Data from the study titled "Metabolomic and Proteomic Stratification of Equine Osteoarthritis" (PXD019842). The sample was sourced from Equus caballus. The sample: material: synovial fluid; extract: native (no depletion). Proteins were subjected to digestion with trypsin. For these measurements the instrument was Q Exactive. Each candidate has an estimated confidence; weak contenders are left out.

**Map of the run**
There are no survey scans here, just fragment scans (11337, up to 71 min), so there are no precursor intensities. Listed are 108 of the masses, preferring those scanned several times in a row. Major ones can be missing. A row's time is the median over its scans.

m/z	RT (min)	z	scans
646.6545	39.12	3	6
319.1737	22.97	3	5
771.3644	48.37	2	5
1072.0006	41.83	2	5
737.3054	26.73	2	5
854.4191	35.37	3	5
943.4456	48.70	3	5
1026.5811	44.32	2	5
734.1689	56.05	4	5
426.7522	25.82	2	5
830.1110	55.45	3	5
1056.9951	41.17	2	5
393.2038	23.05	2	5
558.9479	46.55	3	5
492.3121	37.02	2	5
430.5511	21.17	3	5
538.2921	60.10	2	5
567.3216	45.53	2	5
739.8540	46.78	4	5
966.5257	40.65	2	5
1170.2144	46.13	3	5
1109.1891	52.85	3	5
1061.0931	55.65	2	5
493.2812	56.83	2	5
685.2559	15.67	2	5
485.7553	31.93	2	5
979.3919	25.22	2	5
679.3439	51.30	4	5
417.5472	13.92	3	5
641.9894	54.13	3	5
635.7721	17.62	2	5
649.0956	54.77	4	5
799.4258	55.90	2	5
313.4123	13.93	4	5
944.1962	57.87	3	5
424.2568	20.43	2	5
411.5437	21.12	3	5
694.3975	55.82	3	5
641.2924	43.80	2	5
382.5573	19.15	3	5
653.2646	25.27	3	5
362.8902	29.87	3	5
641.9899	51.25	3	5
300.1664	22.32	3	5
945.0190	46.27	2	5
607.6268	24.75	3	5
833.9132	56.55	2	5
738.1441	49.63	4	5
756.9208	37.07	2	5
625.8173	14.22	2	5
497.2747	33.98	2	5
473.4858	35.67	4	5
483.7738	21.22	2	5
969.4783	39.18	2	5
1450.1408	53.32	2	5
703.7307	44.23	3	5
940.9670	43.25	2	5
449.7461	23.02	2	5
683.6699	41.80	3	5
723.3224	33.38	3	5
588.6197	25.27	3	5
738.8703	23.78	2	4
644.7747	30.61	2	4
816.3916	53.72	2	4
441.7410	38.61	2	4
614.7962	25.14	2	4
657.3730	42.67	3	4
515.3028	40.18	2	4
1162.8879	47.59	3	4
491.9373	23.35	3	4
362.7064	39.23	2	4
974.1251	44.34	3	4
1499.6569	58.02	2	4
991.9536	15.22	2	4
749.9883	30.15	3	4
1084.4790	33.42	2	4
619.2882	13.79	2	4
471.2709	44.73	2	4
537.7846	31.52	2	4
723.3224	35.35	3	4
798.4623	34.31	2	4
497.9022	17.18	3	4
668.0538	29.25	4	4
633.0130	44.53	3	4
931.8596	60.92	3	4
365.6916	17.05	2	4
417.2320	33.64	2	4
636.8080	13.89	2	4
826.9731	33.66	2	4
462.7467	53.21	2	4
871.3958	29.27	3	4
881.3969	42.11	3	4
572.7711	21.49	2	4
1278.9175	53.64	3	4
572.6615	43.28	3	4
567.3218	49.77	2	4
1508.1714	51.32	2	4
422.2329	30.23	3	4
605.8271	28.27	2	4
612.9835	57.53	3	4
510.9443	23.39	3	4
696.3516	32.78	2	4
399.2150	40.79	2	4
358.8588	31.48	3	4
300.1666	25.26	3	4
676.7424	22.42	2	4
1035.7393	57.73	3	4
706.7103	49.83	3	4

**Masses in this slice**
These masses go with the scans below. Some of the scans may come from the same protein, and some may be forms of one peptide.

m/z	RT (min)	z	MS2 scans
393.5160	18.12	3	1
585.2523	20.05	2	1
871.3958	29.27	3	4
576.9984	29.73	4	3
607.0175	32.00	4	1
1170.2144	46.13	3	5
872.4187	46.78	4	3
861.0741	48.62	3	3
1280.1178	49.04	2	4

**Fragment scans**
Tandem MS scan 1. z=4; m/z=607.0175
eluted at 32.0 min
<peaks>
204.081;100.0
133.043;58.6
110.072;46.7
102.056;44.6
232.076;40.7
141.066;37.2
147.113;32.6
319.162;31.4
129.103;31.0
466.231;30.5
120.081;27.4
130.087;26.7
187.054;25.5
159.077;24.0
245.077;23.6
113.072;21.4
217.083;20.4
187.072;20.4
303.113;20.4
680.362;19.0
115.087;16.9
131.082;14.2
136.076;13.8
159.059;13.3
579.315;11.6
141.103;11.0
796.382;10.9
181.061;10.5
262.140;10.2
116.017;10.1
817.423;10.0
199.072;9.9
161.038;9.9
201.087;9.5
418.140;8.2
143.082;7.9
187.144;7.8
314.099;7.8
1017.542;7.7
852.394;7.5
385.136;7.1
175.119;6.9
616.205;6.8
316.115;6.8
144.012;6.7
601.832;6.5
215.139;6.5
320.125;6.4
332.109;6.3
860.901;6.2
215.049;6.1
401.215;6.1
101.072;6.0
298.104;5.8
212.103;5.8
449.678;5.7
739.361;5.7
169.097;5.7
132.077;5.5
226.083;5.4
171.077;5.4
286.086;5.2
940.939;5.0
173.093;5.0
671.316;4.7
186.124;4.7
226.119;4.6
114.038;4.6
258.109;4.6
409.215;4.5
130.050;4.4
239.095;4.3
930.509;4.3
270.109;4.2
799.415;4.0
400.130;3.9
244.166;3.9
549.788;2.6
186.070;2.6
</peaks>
Fragment assignments:
a2 204.081
a1 133.043
Imm-H 110.072
Imm-E 102.056
b2 232.076
internal-SA-18 141.066
y1 147.113
y3 319.162
y1-18 129.103
y4 466.231
Imm-F 120.081
y1-17 130.087
internal-SA 159.077
internal-DE 245.077
internal-ES 217.083
internal-AD 187.072
b3 303.113
y6 680.362
internal-AA-28 115.087
internal-SA-28 131.082
y5 579.315
y13^2 796.382
y2 262.140
y7 817.423
internal-ES-18 199.072
internal-AE 201.087
b4 418.140
internal-AA 143.082
internal-TL-28 187.144
internal-DES-18 314.099
y9 1017.542
y14-17^2 852.394
b6-18 616.205
internal-ADE 316.115
y10^2 601.832
internal-TL 215.139
internal-FGD 320.125
internal-DES 332.109
y14^2 860.901
internal-ADE-18 298.104
y12^2 739.361
internal-AE-28 173.093
internal-AAD 258.109
y7^2 409.215
y8 930.509
y7-18 799.415
b4-18 400.130
Plausible peptides:
1) C[+57.0215]AADESAENC[+57.0215]DK[+57.0215]SLHTLFGDK [85%]
2) C[+57.0215]AADESAENC[+57.0215]D[+57.0215]KSLHTLFGDK [5%]
The site of the modification is ambiguous.
Source protein: Albumin (ALB, P35747)

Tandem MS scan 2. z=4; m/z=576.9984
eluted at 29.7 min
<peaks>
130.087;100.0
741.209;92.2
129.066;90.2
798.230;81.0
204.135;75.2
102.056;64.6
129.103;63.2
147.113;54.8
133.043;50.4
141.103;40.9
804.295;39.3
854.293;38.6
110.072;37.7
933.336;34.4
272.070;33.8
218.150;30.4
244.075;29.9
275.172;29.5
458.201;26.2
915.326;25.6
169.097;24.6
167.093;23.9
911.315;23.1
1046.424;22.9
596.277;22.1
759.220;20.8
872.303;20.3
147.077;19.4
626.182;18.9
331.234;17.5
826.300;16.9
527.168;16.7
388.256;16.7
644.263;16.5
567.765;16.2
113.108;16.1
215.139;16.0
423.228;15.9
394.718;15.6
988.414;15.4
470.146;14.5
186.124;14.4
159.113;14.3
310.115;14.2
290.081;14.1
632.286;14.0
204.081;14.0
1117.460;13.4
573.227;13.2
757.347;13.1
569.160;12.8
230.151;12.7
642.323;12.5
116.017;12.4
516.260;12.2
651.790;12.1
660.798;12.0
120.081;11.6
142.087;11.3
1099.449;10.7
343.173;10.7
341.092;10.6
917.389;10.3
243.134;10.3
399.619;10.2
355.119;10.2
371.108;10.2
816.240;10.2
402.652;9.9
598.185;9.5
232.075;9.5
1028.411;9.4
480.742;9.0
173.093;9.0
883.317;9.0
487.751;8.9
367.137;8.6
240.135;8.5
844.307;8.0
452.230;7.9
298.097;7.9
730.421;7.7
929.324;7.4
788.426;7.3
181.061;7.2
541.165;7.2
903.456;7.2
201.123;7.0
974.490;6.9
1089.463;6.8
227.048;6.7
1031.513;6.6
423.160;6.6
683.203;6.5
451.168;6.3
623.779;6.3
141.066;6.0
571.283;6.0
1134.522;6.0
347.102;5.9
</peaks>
Fragment assignments:
y1-17 130.087
b6-18 798.230
a1 102.056
y1-18 129.103
y1 147.113
Imm-C(cam) 133.043
Imm-H 110.072
b2-18 272.070
y2 218.150
internal-ADDR 458.201
b7-18 911.315
b4-18 626.182
y3 331.234
internal-C[+57.0215]H[+57.0215]GD 527.168
y10^2 567.765
y7^2 394.718
b2 290.081
y11^2 632.286
internal-DRA 343.173
b6-18^2 399.619
b6 816.240
y9^2 487.751
internal-H[+57.0215]GD 367.137
y8^2 452.230
b7 929.324
y7 788.426
y8 903.456
y2-17 201.123
y9 974.490
b5-18 683.203
y10 1134.522
internal-C[+57.0215]AD 347.102
Plausible peptides:
1) EC[+57.0215]C[+57.0215]H[+57.0215]GDLLEC[+57.0215]ADDRADLAK [35%]
2) EC[+57.0215]C[+57.0215]HGDLLE[+57.0215]C[+57.0215]ADDRADLAK [25%]
3) [+57.0215]-EC[+57.0215]C[+57.0215]HGDLLEC[+57.0215]ADDRADLAK [5%]
4) EC[+57.0215]C[+57.0215]HGD[+57.0215]LLEC[+57.0215]ADDRADLAK [5%]
5) anything else [30%]
The site of the modification is ambiguous.
Source protein: Albumin (ALB, P35747), if the peptide is right

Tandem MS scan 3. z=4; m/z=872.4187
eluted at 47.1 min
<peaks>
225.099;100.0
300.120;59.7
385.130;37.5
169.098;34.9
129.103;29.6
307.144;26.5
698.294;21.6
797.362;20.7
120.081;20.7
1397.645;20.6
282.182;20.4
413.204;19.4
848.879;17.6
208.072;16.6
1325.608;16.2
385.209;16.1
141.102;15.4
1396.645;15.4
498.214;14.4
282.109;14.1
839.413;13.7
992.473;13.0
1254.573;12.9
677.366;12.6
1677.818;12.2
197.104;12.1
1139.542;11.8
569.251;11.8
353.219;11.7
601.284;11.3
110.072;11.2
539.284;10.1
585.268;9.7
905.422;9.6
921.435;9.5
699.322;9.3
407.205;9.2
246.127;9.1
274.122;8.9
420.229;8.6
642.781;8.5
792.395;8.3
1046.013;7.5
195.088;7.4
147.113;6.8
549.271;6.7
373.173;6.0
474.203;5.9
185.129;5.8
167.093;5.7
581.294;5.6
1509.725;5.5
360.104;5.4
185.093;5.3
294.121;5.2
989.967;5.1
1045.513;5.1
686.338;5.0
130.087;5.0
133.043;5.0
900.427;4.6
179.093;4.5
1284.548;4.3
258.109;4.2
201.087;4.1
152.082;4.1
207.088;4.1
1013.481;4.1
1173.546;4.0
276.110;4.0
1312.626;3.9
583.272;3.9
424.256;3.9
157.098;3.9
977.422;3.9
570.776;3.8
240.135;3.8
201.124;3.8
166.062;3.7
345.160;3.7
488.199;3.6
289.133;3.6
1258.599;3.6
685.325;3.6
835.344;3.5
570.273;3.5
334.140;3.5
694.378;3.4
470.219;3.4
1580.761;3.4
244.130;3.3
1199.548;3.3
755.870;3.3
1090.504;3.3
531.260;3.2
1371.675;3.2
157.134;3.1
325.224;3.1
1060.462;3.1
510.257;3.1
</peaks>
Fragment assignments:
b2 225.099
internal-PSD 300.120
b3 385.130
internal-PA 169.098
y1-18 129.103
y2 307.144
b6 698.294
b7 797.362
Imm-F 120.081
b12 1397.645
internal-LPA 282.182
internal-DLPS 413.204
b15^2 848.879
y11 1325.608
internal-PA-28 141.102
y12 1396.645
b4 498.214
internal-PSD-18 282.109
y15^2 839.413
y8 992.473
y10 1254.573
y5 677.366
y15 1677.818
a2 197.104
y9 1139.542
b5 569.251
internal-PALA 353.219
Imm-H 110.072
internal-PALAAD 539.284
b10^2 585.268
b16^2 905.422
y7 921.435
b12^2 699.322
internal-C[+57.0215]I-28 246.127
internal-C[+57.0215]I 274.122
y3 420.229
b11^2 642.781
y6 792.395
b19^2 1046.013
y1 147.113
y4 549.271
internal-KED 373.173
internal-C[+57.0215]IAE 474.203
internal-IA 185.129
internal-PSDLPA 581.294
y13 1509.725
internal-EDD 360.104
internal-PS 185.093
y19^2 1045.513
y1-17 130.087
Imm-C(cam) 133.043
b11 1284.548
internal-AAD 258.109
internal-AE 201.087
b2-18 207.088
internal-PALAA 424.256
internal-PS-28 157.098
y9^2 iso1 570.776
internal-C[+57.0215]IA 345.160
internal-KEDD 488.199
y2-18 289.133
y9^2 570.273
internal-ADF 334.140
a4 470.219
y14 1580.761
internal-DK 244.130
y4-18 531.260
internal-IA-28 157.134
internal-PSDLP 510.257
Plausible peptides:
1) SHC[+57.0215]IAEVKEDDLPSDLPALAADFAEDKEIC[+57.0215]K [99%]
Source protein: Albumin (ALB, P35747)

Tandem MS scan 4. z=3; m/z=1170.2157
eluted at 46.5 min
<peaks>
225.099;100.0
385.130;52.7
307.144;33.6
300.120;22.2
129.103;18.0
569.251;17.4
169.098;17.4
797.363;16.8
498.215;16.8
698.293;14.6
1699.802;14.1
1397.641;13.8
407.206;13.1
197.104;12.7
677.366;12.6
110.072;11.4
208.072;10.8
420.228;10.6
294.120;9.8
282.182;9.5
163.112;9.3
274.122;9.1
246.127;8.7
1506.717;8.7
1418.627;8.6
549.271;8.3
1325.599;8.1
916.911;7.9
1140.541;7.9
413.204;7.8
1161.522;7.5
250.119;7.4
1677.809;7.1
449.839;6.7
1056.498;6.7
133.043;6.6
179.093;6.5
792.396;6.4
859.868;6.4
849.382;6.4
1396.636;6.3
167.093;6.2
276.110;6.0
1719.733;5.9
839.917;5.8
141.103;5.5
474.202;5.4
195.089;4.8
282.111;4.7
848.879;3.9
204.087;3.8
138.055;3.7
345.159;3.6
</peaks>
Compared with scan 3, this peptide measures about 21.98 Da heavier. Recurring here: that scan's b7, b12, b15^2, y2, y3, y4, y5 and y6. Moved by the same mass, divided by the ion's charge: scan 3's y9 to 1161.522, y12 to 1418.627, y15 to 1699.802, y19^2 to 1056.498.
Fragment assignments:
b2 225.099
b3 385.130
y2 307.144
internal-PSD 300.120
y1-18 129.103
b5 569.251
internal-PA 169.098
b7 797.363
b4 498.215
b6 698.293
y15 1699.802
b12 1397.641
a2 197.104
y5 677.366
Imm-H 110.072
y3 420.228
internal-LPA 282.182
internal-C[+57.0215]I 274.122
internal-C[+57.0215]I-28 246.127
y12 1418.627
y4 549.271
internal-DLPS 413.204
y9 1161.522
y19^2 1056.498
Imm-C(cam) 133.043
y6 792.396
b15^2 iso1 849.382
internal-PA-28 141.103
internal-C[+57.0215]IAE 474.202
internal-PSD-18 282.111
b15^2 848.879
internal-C[+57.0215]IA 345.159
Plausible peptides:
1) SHC[+57.0215]IAEVKEDDLPSDLPALAADFAEDKEIC[+57.0215]K with a sodium ion in place of a proton (+21.982 Da); the site is not settled [90%]
Source protein: Albumin (ALB, P35747)

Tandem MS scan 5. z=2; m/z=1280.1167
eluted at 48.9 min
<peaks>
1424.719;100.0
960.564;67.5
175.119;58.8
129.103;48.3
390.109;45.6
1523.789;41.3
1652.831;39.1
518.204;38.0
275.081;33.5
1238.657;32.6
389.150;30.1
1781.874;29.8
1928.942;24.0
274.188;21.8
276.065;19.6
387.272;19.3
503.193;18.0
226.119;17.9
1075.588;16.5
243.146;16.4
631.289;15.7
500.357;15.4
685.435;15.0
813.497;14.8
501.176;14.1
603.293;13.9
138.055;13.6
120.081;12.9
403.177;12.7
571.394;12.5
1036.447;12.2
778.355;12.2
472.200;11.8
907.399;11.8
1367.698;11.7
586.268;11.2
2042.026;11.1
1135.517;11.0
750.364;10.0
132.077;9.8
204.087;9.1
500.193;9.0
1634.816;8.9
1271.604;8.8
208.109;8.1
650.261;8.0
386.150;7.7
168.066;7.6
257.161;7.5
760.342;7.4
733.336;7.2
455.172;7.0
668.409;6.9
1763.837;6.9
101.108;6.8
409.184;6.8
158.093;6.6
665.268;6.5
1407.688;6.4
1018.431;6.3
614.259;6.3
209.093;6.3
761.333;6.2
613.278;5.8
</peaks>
Fragment assignments:
y12 1424.719
y8 960.564
y1 175.119
internal-NC[+57.0215]D 390.109
y13 1523.789
y14 1652.831
b4 518.204
internal-NC[+57.0215] 275.081
y10 1238.657
internal-C[+57.0215]DL 389.150
y15 1781.874
y16 1928.942
y2 274.188
internal-C[+57.0215]D 276.065
y3 387.272
internal-NC[+57.0215]DL 503.193
b2-17 226.119
y9 1075.588
b2 243.146
b5 631.289
y4 500.357
y6 685.435
y7 813.497
b4-17 501.176
a5 603.293
Imm-F 120.081
b3 403.177
y5 571.394
b8 1036.447
b6 778.355
b7 907.399
y11 1367.698
y17 2042.026
b9 1135.517
a6 750.364
b4-18 500.193
y14-18 1634.816
precursor-17^2 1271.604
b3-17 386.150
y2-17 257.161
b6-18 760.342
y6-17 668.409
a1 101.108
y1-17 158.093
y12-17 1407.688
b8-18 1018.431
b5-17 614.259
b6-17 761.333
b5-18 613.278
Plausible peptides:
1) KNC[+57.0215]DLFEEVGEYDFQNALIVR [99%]
Source protein: Albumin (ALB, P35747)

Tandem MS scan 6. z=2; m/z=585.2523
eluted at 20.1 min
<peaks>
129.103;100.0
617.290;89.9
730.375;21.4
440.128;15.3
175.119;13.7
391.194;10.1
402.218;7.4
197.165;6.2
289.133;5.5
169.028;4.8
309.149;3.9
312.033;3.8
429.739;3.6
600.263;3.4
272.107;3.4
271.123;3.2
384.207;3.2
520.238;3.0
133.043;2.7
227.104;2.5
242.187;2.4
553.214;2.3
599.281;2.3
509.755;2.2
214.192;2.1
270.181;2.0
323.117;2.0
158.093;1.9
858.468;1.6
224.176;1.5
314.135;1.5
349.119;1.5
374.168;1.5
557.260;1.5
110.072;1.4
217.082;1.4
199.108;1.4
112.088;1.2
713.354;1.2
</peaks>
Fragment assignments:
y5 617.290
y6 730.375
b3 440.128
y1 175.119
y3 391.194
internal-C[+57.0215]KL 402.218
internal-C[+57.0215]K 289.133
y5^2 309.149
b2 312.033
y7^2 429.739
y5-17 600.263
y4 520.238
Imm-C(cam) 133.043
internal-PE 227.104
internal-KL 242.187
b4 553.214
y5-18 599.281
y8^2 509.755
internal-KL-28 214.192
y1-17 158.093
y7 858.468
internal-PES 314.135
y3-17 374.168
internal-ES 217.082
internal-PE-28 199.108
Imm-R-17 112.088
y6-17 713.354
Plausible peptides:
1) C[+47.9847]C[+57.0215]KLPESER [90%]
Source protein: Albumin (ALB, P35747)

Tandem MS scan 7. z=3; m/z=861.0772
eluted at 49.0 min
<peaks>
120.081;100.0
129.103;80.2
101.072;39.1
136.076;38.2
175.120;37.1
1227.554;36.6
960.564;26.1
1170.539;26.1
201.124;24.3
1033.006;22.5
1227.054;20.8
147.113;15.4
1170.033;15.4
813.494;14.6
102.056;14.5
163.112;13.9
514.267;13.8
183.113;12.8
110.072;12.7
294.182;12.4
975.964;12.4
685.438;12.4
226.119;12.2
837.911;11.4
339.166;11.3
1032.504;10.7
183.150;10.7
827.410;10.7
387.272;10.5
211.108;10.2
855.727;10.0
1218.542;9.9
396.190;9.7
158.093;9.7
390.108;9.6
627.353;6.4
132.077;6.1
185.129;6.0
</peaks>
Relative to scan 5, this peptide measures about 21.99 Da heavier. Recurring here: scan 5's y1, y3, y6, y7 and y8.
Fragment assignments:
Imm-F 120.081
Imm-Q 101.072
Imm-Y 136.076
y1 175.120
y20^2 iso1 1227.554
y8 960.564
y19^2 iso1 1170.539
y17^2 iso1 1033.006
y20^2 1227.054
y19^2 1170.033
y7 813.494
Imm-E 102.056
y16^2 975.964
y6 685.438
b2-17 226.119
y14^2 837.911
y17^2 1032.504
y3 387.272
y20-17^2 1218.542
y1-17 158.093
internal-NC[+57.0215]D 390.108
internal-AL 185.129
Plausible peptides:
1) KNC[+57.0215]DLFEEVGEYDFQNALIVR + a sodium ion in place of a proton (+21.982 Da) (site open) [90%]
Source protein: Albumin (ALB, P35747)

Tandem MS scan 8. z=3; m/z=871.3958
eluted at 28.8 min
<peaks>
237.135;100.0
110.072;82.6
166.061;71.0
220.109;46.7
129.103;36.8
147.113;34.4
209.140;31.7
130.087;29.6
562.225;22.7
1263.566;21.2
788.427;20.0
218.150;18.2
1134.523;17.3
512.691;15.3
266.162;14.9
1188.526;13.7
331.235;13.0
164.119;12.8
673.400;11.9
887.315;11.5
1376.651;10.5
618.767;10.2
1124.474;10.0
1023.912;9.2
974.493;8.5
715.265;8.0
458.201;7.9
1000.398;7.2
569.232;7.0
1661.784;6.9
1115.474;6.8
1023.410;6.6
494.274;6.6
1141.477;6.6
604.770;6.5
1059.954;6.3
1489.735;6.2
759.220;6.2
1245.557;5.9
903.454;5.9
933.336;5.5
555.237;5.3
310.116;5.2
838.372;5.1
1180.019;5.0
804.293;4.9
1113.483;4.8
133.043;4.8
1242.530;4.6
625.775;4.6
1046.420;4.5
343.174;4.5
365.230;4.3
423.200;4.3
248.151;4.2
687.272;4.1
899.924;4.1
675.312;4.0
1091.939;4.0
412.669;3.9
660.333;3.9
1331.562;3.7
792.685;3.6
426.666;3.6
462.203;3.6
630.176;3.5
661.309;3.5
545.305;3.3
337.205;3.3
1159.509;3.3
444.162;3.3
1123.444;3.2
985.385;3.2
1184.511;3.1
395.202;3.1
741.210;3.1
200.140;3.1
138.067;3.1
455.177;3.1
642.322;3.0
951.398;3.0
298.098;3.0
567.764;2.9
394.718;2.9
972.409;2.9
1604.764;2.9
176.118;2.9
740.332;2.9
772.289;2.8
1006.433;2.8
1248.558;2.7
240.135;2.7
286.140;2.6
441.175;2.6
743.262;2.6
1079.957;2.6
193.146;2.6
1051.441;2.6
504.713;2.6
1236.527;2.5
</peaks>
Fragment assignments:
b2 237.135
Imm-H 110.072
y1-18 129.103
y1 147.113
a2 209.140
y1-17 130.087
b9^2 562.225
y11 1263.566
y7 788.427
y2 218.150
y10 1134.523
internal-HK 266.162
y20^2 1188.526
y3 331.235
y6 673.400
y12 1376.651
b10^2 618.767
y19^2 1124.474
y9 974.493
internal-ADDR 458.201
y15 1661.784
y19-18^2 1115.474
b4 494.274
b19^2 1141.477
y18^2 1059.954
y13 1489.735
y11-18 1245.557
y8 903.454
internal-HKEC[+57.0215] 555.237
internal-HGD 310.116
y21^3 838.372
y20-17^2 1180.019
Imm-C(cam) 133.043
internal-DRA 343.174
b3 365.230
internal-HGDL 423.200
y16^2 899.924
b11^2 675.312
y20^3 792.685
y6^2 337.205
b9 1123.444
internal-HKE 395.202
y2-18 200.140
b7 951.398
internal-C[+57.0215]H 298.098
y10^2 567.764
y7^2 394.718
y14 1604.764
internal-GDL 286.140
y18-17^2 1051.441
b8^2 504.713
b10 1236.527
Plausible peptides:
1) VHKEC[+57.0215]C[+57.0215]HGDLLEC[+57.0215]ADDRADLAK [99%]
Source protein: Albumin (ALB, P35747)

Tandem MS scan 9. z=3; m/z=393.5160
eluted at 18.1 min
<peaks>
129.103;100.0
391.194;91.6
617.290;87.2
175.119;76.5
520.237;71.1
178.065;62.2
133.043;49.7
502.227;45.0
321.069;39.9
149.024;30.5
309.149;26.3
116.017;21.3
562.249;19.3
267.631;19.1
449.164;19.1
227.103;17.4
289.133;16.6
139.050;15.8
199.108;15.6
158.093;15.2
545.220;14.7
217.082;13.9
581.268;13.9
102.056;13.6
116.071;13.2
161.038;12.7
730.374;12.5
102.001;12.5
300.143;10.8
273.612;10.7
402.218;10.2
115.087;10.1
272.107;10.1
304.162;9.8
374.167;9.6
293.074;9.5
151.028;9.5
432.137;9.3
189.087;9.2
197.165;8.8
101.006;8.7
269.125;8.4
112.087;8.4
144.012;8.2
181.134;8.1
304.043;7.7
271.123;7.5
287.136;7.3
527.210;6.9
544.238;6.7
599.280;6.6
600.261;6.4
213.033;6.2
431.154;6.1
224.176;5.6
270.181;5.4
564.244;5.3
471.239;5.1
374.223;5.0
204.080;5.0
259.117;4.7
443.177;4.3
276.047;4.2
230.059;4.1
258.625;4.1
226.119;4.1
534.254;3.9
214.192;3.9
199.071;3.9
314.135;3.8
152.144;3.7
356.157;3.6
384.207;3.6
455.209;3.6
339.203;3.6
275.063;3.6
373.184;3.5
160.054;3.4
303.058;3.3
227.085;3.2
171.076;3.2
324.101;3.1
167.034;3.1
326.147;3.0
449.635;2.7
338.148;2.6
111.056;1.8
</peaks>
Compared with scan 6, this peptide measures about 9.04 Da heavier. Shared peaks include scan 6's y1, y3, y4, y5, y5^2 and y6. Moved by the same mass: that scan's b2 to 321.069, b3 to 449.164, b4 to 562.249.
Fragment assignments:
y3 391.194
y5 617.290
y1 175.119
y4 520.237
a1 133.043
y4-18 502.227
b2 321.069
y5^2 309.149
b4 562.249
b3 449.164
internal-PE 227.103
internal-C[+57.0215]K 289.133
internal-PE-28 199.108
y1-17 158.093
b4-17 545.220
internal-ES 217.082
Imm-E 102.056
y6 730.374
y5-18^2 300.143
internal-C[+57.0215]KL 402.218
y2 304.162
y3-17 374.167
a2 293.074
b3-17 432.137
internal-ES-28 189.087
Imm-R-17 112.087
y2-17 287.136
b4-18 544.238
y5-18 599.280
y5-17 600.261
b3-18 431.154
internal-PESE 443.177
a4 534.254
internal-ES-18 199.071
internal-PES 314.135
y3-18 373.184
b2-18 303.058
Plausible peptides:
1) C[+57.0215]C[+57.0215]KLPESER [99%]
Source protein: Albumin (ALB, P35747)

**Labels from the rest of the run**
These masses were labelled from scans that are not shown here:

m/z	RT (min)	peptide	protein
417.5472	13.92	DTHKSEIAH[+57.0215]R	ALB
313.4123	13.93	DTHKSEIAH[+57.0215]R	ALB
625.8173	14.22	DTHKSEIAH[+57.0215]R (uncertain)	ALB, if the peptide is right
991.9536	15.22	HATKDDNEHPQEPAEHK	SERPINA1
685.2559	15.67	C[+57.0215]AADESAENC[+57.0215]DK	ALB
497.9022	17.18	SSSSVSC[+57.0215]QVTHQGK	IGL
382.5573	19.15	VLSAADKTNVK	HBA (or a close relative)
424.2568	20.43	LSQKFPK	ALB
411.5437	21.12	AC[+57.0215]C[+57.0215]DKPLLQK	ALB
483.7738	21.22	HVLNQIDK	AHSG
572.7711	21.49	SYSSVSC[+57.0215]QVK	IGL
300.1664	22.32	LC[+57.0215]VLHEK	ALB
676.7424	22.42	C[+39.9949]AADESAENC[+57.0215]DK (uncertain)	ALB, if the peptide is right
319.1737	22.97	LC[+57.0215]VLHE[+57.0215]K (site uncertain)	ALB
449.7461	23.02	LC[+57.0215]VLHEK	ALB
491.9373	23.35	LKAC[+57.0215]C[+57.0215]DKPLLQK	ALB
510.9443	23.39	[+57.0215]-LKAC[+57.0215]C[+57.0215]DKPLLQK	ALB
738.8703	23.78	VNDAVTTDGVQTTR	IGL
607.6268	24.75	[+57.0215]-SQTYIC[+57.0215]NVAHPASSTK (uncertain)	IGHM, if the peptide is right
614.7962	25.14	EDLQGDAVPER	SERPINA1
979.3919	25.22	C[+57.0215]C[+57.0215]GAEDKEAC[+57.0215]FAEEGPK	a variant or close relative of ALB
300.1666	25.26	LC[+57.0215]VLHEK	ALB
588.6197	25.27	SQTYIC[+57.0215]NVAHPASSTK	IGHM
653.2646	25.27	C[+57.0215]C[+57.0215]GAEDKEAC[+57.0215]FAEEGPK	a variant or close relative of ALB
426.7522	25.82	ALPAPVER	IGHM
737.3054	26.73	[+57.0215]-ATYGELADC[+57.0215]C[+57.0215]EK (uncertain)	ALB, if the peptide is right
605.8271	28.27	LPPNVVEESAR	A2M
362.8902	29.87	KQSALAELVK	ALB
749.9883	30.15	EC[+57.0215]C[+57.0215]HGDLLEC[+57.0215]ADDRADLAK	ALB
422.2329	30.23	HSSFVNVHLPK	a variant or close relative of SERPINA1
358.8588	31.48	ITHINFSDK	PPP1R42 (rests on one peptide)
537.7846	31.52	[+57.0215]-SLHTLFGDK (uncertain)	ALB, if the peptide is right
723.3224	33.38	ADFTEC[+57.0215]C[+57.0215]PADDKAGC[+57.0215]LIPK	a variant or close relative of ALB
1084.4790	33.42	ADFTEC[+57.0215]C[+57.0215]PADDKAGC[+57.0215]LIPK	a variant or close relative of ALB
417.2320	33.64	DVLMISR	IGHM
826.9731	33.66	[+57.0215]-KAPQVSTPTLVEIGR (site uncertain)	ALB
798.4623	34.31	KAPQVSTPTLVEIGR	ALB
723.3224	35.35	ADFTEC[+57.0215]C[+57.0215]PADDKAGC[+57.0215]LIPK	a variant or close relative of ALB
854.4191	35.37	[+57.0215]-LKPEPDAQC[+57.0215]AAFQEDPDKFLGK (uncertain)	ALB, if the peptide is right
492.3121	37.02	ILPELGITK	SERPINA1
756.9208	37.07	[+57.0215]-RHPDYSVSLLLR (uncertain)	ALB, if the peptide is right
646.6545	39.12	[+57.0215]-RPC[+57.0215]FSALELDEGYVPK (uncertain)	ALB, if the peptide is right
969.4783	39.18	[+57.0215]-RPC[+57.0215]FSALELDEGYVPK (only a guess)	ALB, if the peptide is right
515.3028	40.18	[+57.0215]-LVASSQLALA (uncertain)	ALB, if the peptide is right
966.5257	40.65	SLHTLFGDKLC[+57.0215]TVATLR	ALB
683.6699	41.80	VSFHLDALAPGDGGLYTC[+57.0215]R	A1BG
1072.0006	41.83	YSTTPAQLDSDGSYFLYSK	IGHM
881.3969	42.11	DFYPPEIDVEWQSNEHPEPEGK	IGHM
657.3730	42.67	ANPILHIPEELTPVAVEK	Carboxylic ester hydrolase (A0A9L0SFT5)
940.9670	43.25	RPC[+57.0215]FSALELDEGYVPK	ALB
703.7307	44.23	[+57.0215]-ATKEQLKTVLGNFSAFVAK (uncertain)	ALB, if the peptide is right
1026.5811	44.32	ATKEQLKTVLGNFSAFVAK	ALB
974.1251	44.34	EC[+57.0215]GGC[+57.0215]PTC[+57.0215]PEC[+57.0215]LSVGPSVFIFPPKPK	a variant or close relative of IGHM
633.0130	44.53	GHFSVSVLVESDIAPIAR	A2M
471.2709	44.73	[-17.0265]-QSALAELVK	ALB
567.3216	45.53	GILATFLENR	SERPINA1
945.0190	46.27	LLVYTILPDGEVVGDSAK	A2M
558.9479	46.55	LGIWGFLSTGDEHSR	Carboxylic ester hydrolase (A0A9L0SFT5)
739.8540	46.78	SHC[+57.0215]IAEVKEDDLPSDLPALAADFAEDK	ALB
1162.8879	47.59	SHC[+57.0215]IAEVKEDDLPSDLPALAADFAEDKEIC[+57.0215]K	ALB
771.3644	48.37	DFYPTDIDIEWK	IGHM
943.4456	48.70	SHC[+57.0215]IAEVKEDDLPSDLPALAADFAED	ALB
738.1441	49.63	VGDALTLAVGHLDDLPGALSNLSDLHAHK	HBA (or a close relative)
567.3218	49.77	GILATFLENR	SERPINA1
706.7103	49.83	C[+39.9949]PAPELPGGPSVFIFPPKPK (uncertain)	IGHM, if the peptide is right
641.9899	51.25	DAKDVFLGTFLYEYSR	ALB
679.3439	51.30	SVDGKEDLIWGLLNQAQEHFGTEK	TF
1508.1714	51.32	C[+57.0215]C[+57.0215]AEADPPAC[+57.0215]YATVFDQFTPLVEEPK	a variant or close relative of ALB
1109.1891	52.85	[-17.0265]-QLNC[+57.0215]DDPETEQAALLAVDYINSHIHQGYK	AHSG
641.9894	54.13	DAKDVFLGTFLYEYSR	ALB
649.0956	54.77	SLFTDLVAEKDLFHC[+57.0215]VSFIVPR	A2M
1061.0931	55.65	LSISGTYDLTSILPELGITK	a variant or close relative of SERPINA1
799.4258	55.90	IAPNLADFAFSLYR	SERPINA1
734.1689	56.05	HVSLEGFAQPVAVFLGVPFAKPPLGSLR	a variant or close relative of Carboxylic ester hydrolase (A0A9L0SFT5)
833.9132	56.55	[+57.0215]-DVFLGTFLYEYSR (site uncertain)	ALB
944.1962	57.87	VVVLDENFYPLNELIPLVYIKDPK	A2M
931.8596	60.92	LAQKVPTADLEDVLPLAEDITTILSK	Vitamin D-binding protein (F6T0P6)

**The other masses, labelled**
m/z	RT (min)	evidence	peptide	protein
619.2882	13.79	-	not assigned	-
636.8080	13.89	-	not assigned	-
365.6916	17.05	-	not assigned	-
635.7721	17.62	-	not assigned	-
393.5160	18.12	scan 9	C[+57.0215]C[+57.0215]KLPESER	ALB
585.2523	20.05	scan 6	C[+47.9847]C[+57.0215]KLPESER	ALB
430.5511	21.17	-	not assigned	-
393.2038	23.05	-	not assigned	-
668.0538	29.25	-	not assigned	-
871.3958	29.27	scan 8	VHKEC[+57.0215]C[+57.0215]HGDLLEC[+57.0215]ADDRADLAK	ALB
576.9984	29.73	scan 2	EC[+57.0215]C[+57.0215]H[+57.0215]GDLLEC[+57.0215]ADDRADLAK (only a guess)	ALB, if the peptide is right
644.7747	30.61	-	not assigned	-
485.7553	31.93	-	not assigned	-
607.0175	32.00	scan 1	C[+57.0215]AADESAENC[+57.0215]DK[+57.0215]SLHTLFGDK (site uncertain)	ALB
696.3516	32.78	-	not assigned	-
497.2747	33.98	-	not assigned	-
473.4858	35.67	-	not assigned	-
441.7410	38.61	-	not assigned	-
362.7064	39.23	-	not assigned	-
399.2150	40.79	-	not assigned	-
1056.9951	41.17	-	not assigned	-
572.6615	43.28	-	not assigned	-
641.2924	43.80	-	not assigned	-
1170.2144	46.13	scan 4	SHC[+57.0215]IAEVKEDDLPSDLPALAADFAEDKEIC[+57.0215]K with a sodium ion in place of a proton (+21.982 Da); the site is not settled	ALB
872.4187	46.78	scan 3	SHC[+57.0215]IAEVKEDDLPSDLPALAADFAEDKEIC[+57.0215]K	ALB
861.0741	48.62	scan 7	KNC[+57.0215]DLFEEVGEYDFQNALIVR with a sodium ion in place of a proton (+21.982 Da); the site is not settled	ALB
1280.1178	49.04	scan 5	KNC[+57.0215]DLFEEVGEYDFQNALIVR	ALB
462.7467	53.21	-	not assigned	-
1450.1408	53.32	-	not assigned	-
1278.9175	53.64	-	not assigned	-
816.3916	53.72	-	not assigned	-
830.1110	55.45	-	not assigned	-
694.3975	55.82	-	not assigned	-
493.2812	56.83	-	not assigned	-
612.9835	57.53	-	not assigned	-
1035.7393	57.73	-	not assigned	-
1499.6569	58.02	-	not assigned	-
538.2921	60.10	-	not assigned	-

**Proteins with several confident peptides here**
- Scans 1, 3, 4, 5, 6, 7, 8 and 9: 5 peptides of Albumin (ALB, P35747). These scans cover residues 77-97, 264-285, 310-340, 413-433 and 460-468 of its 607 residues. Scan 2 may belong here too.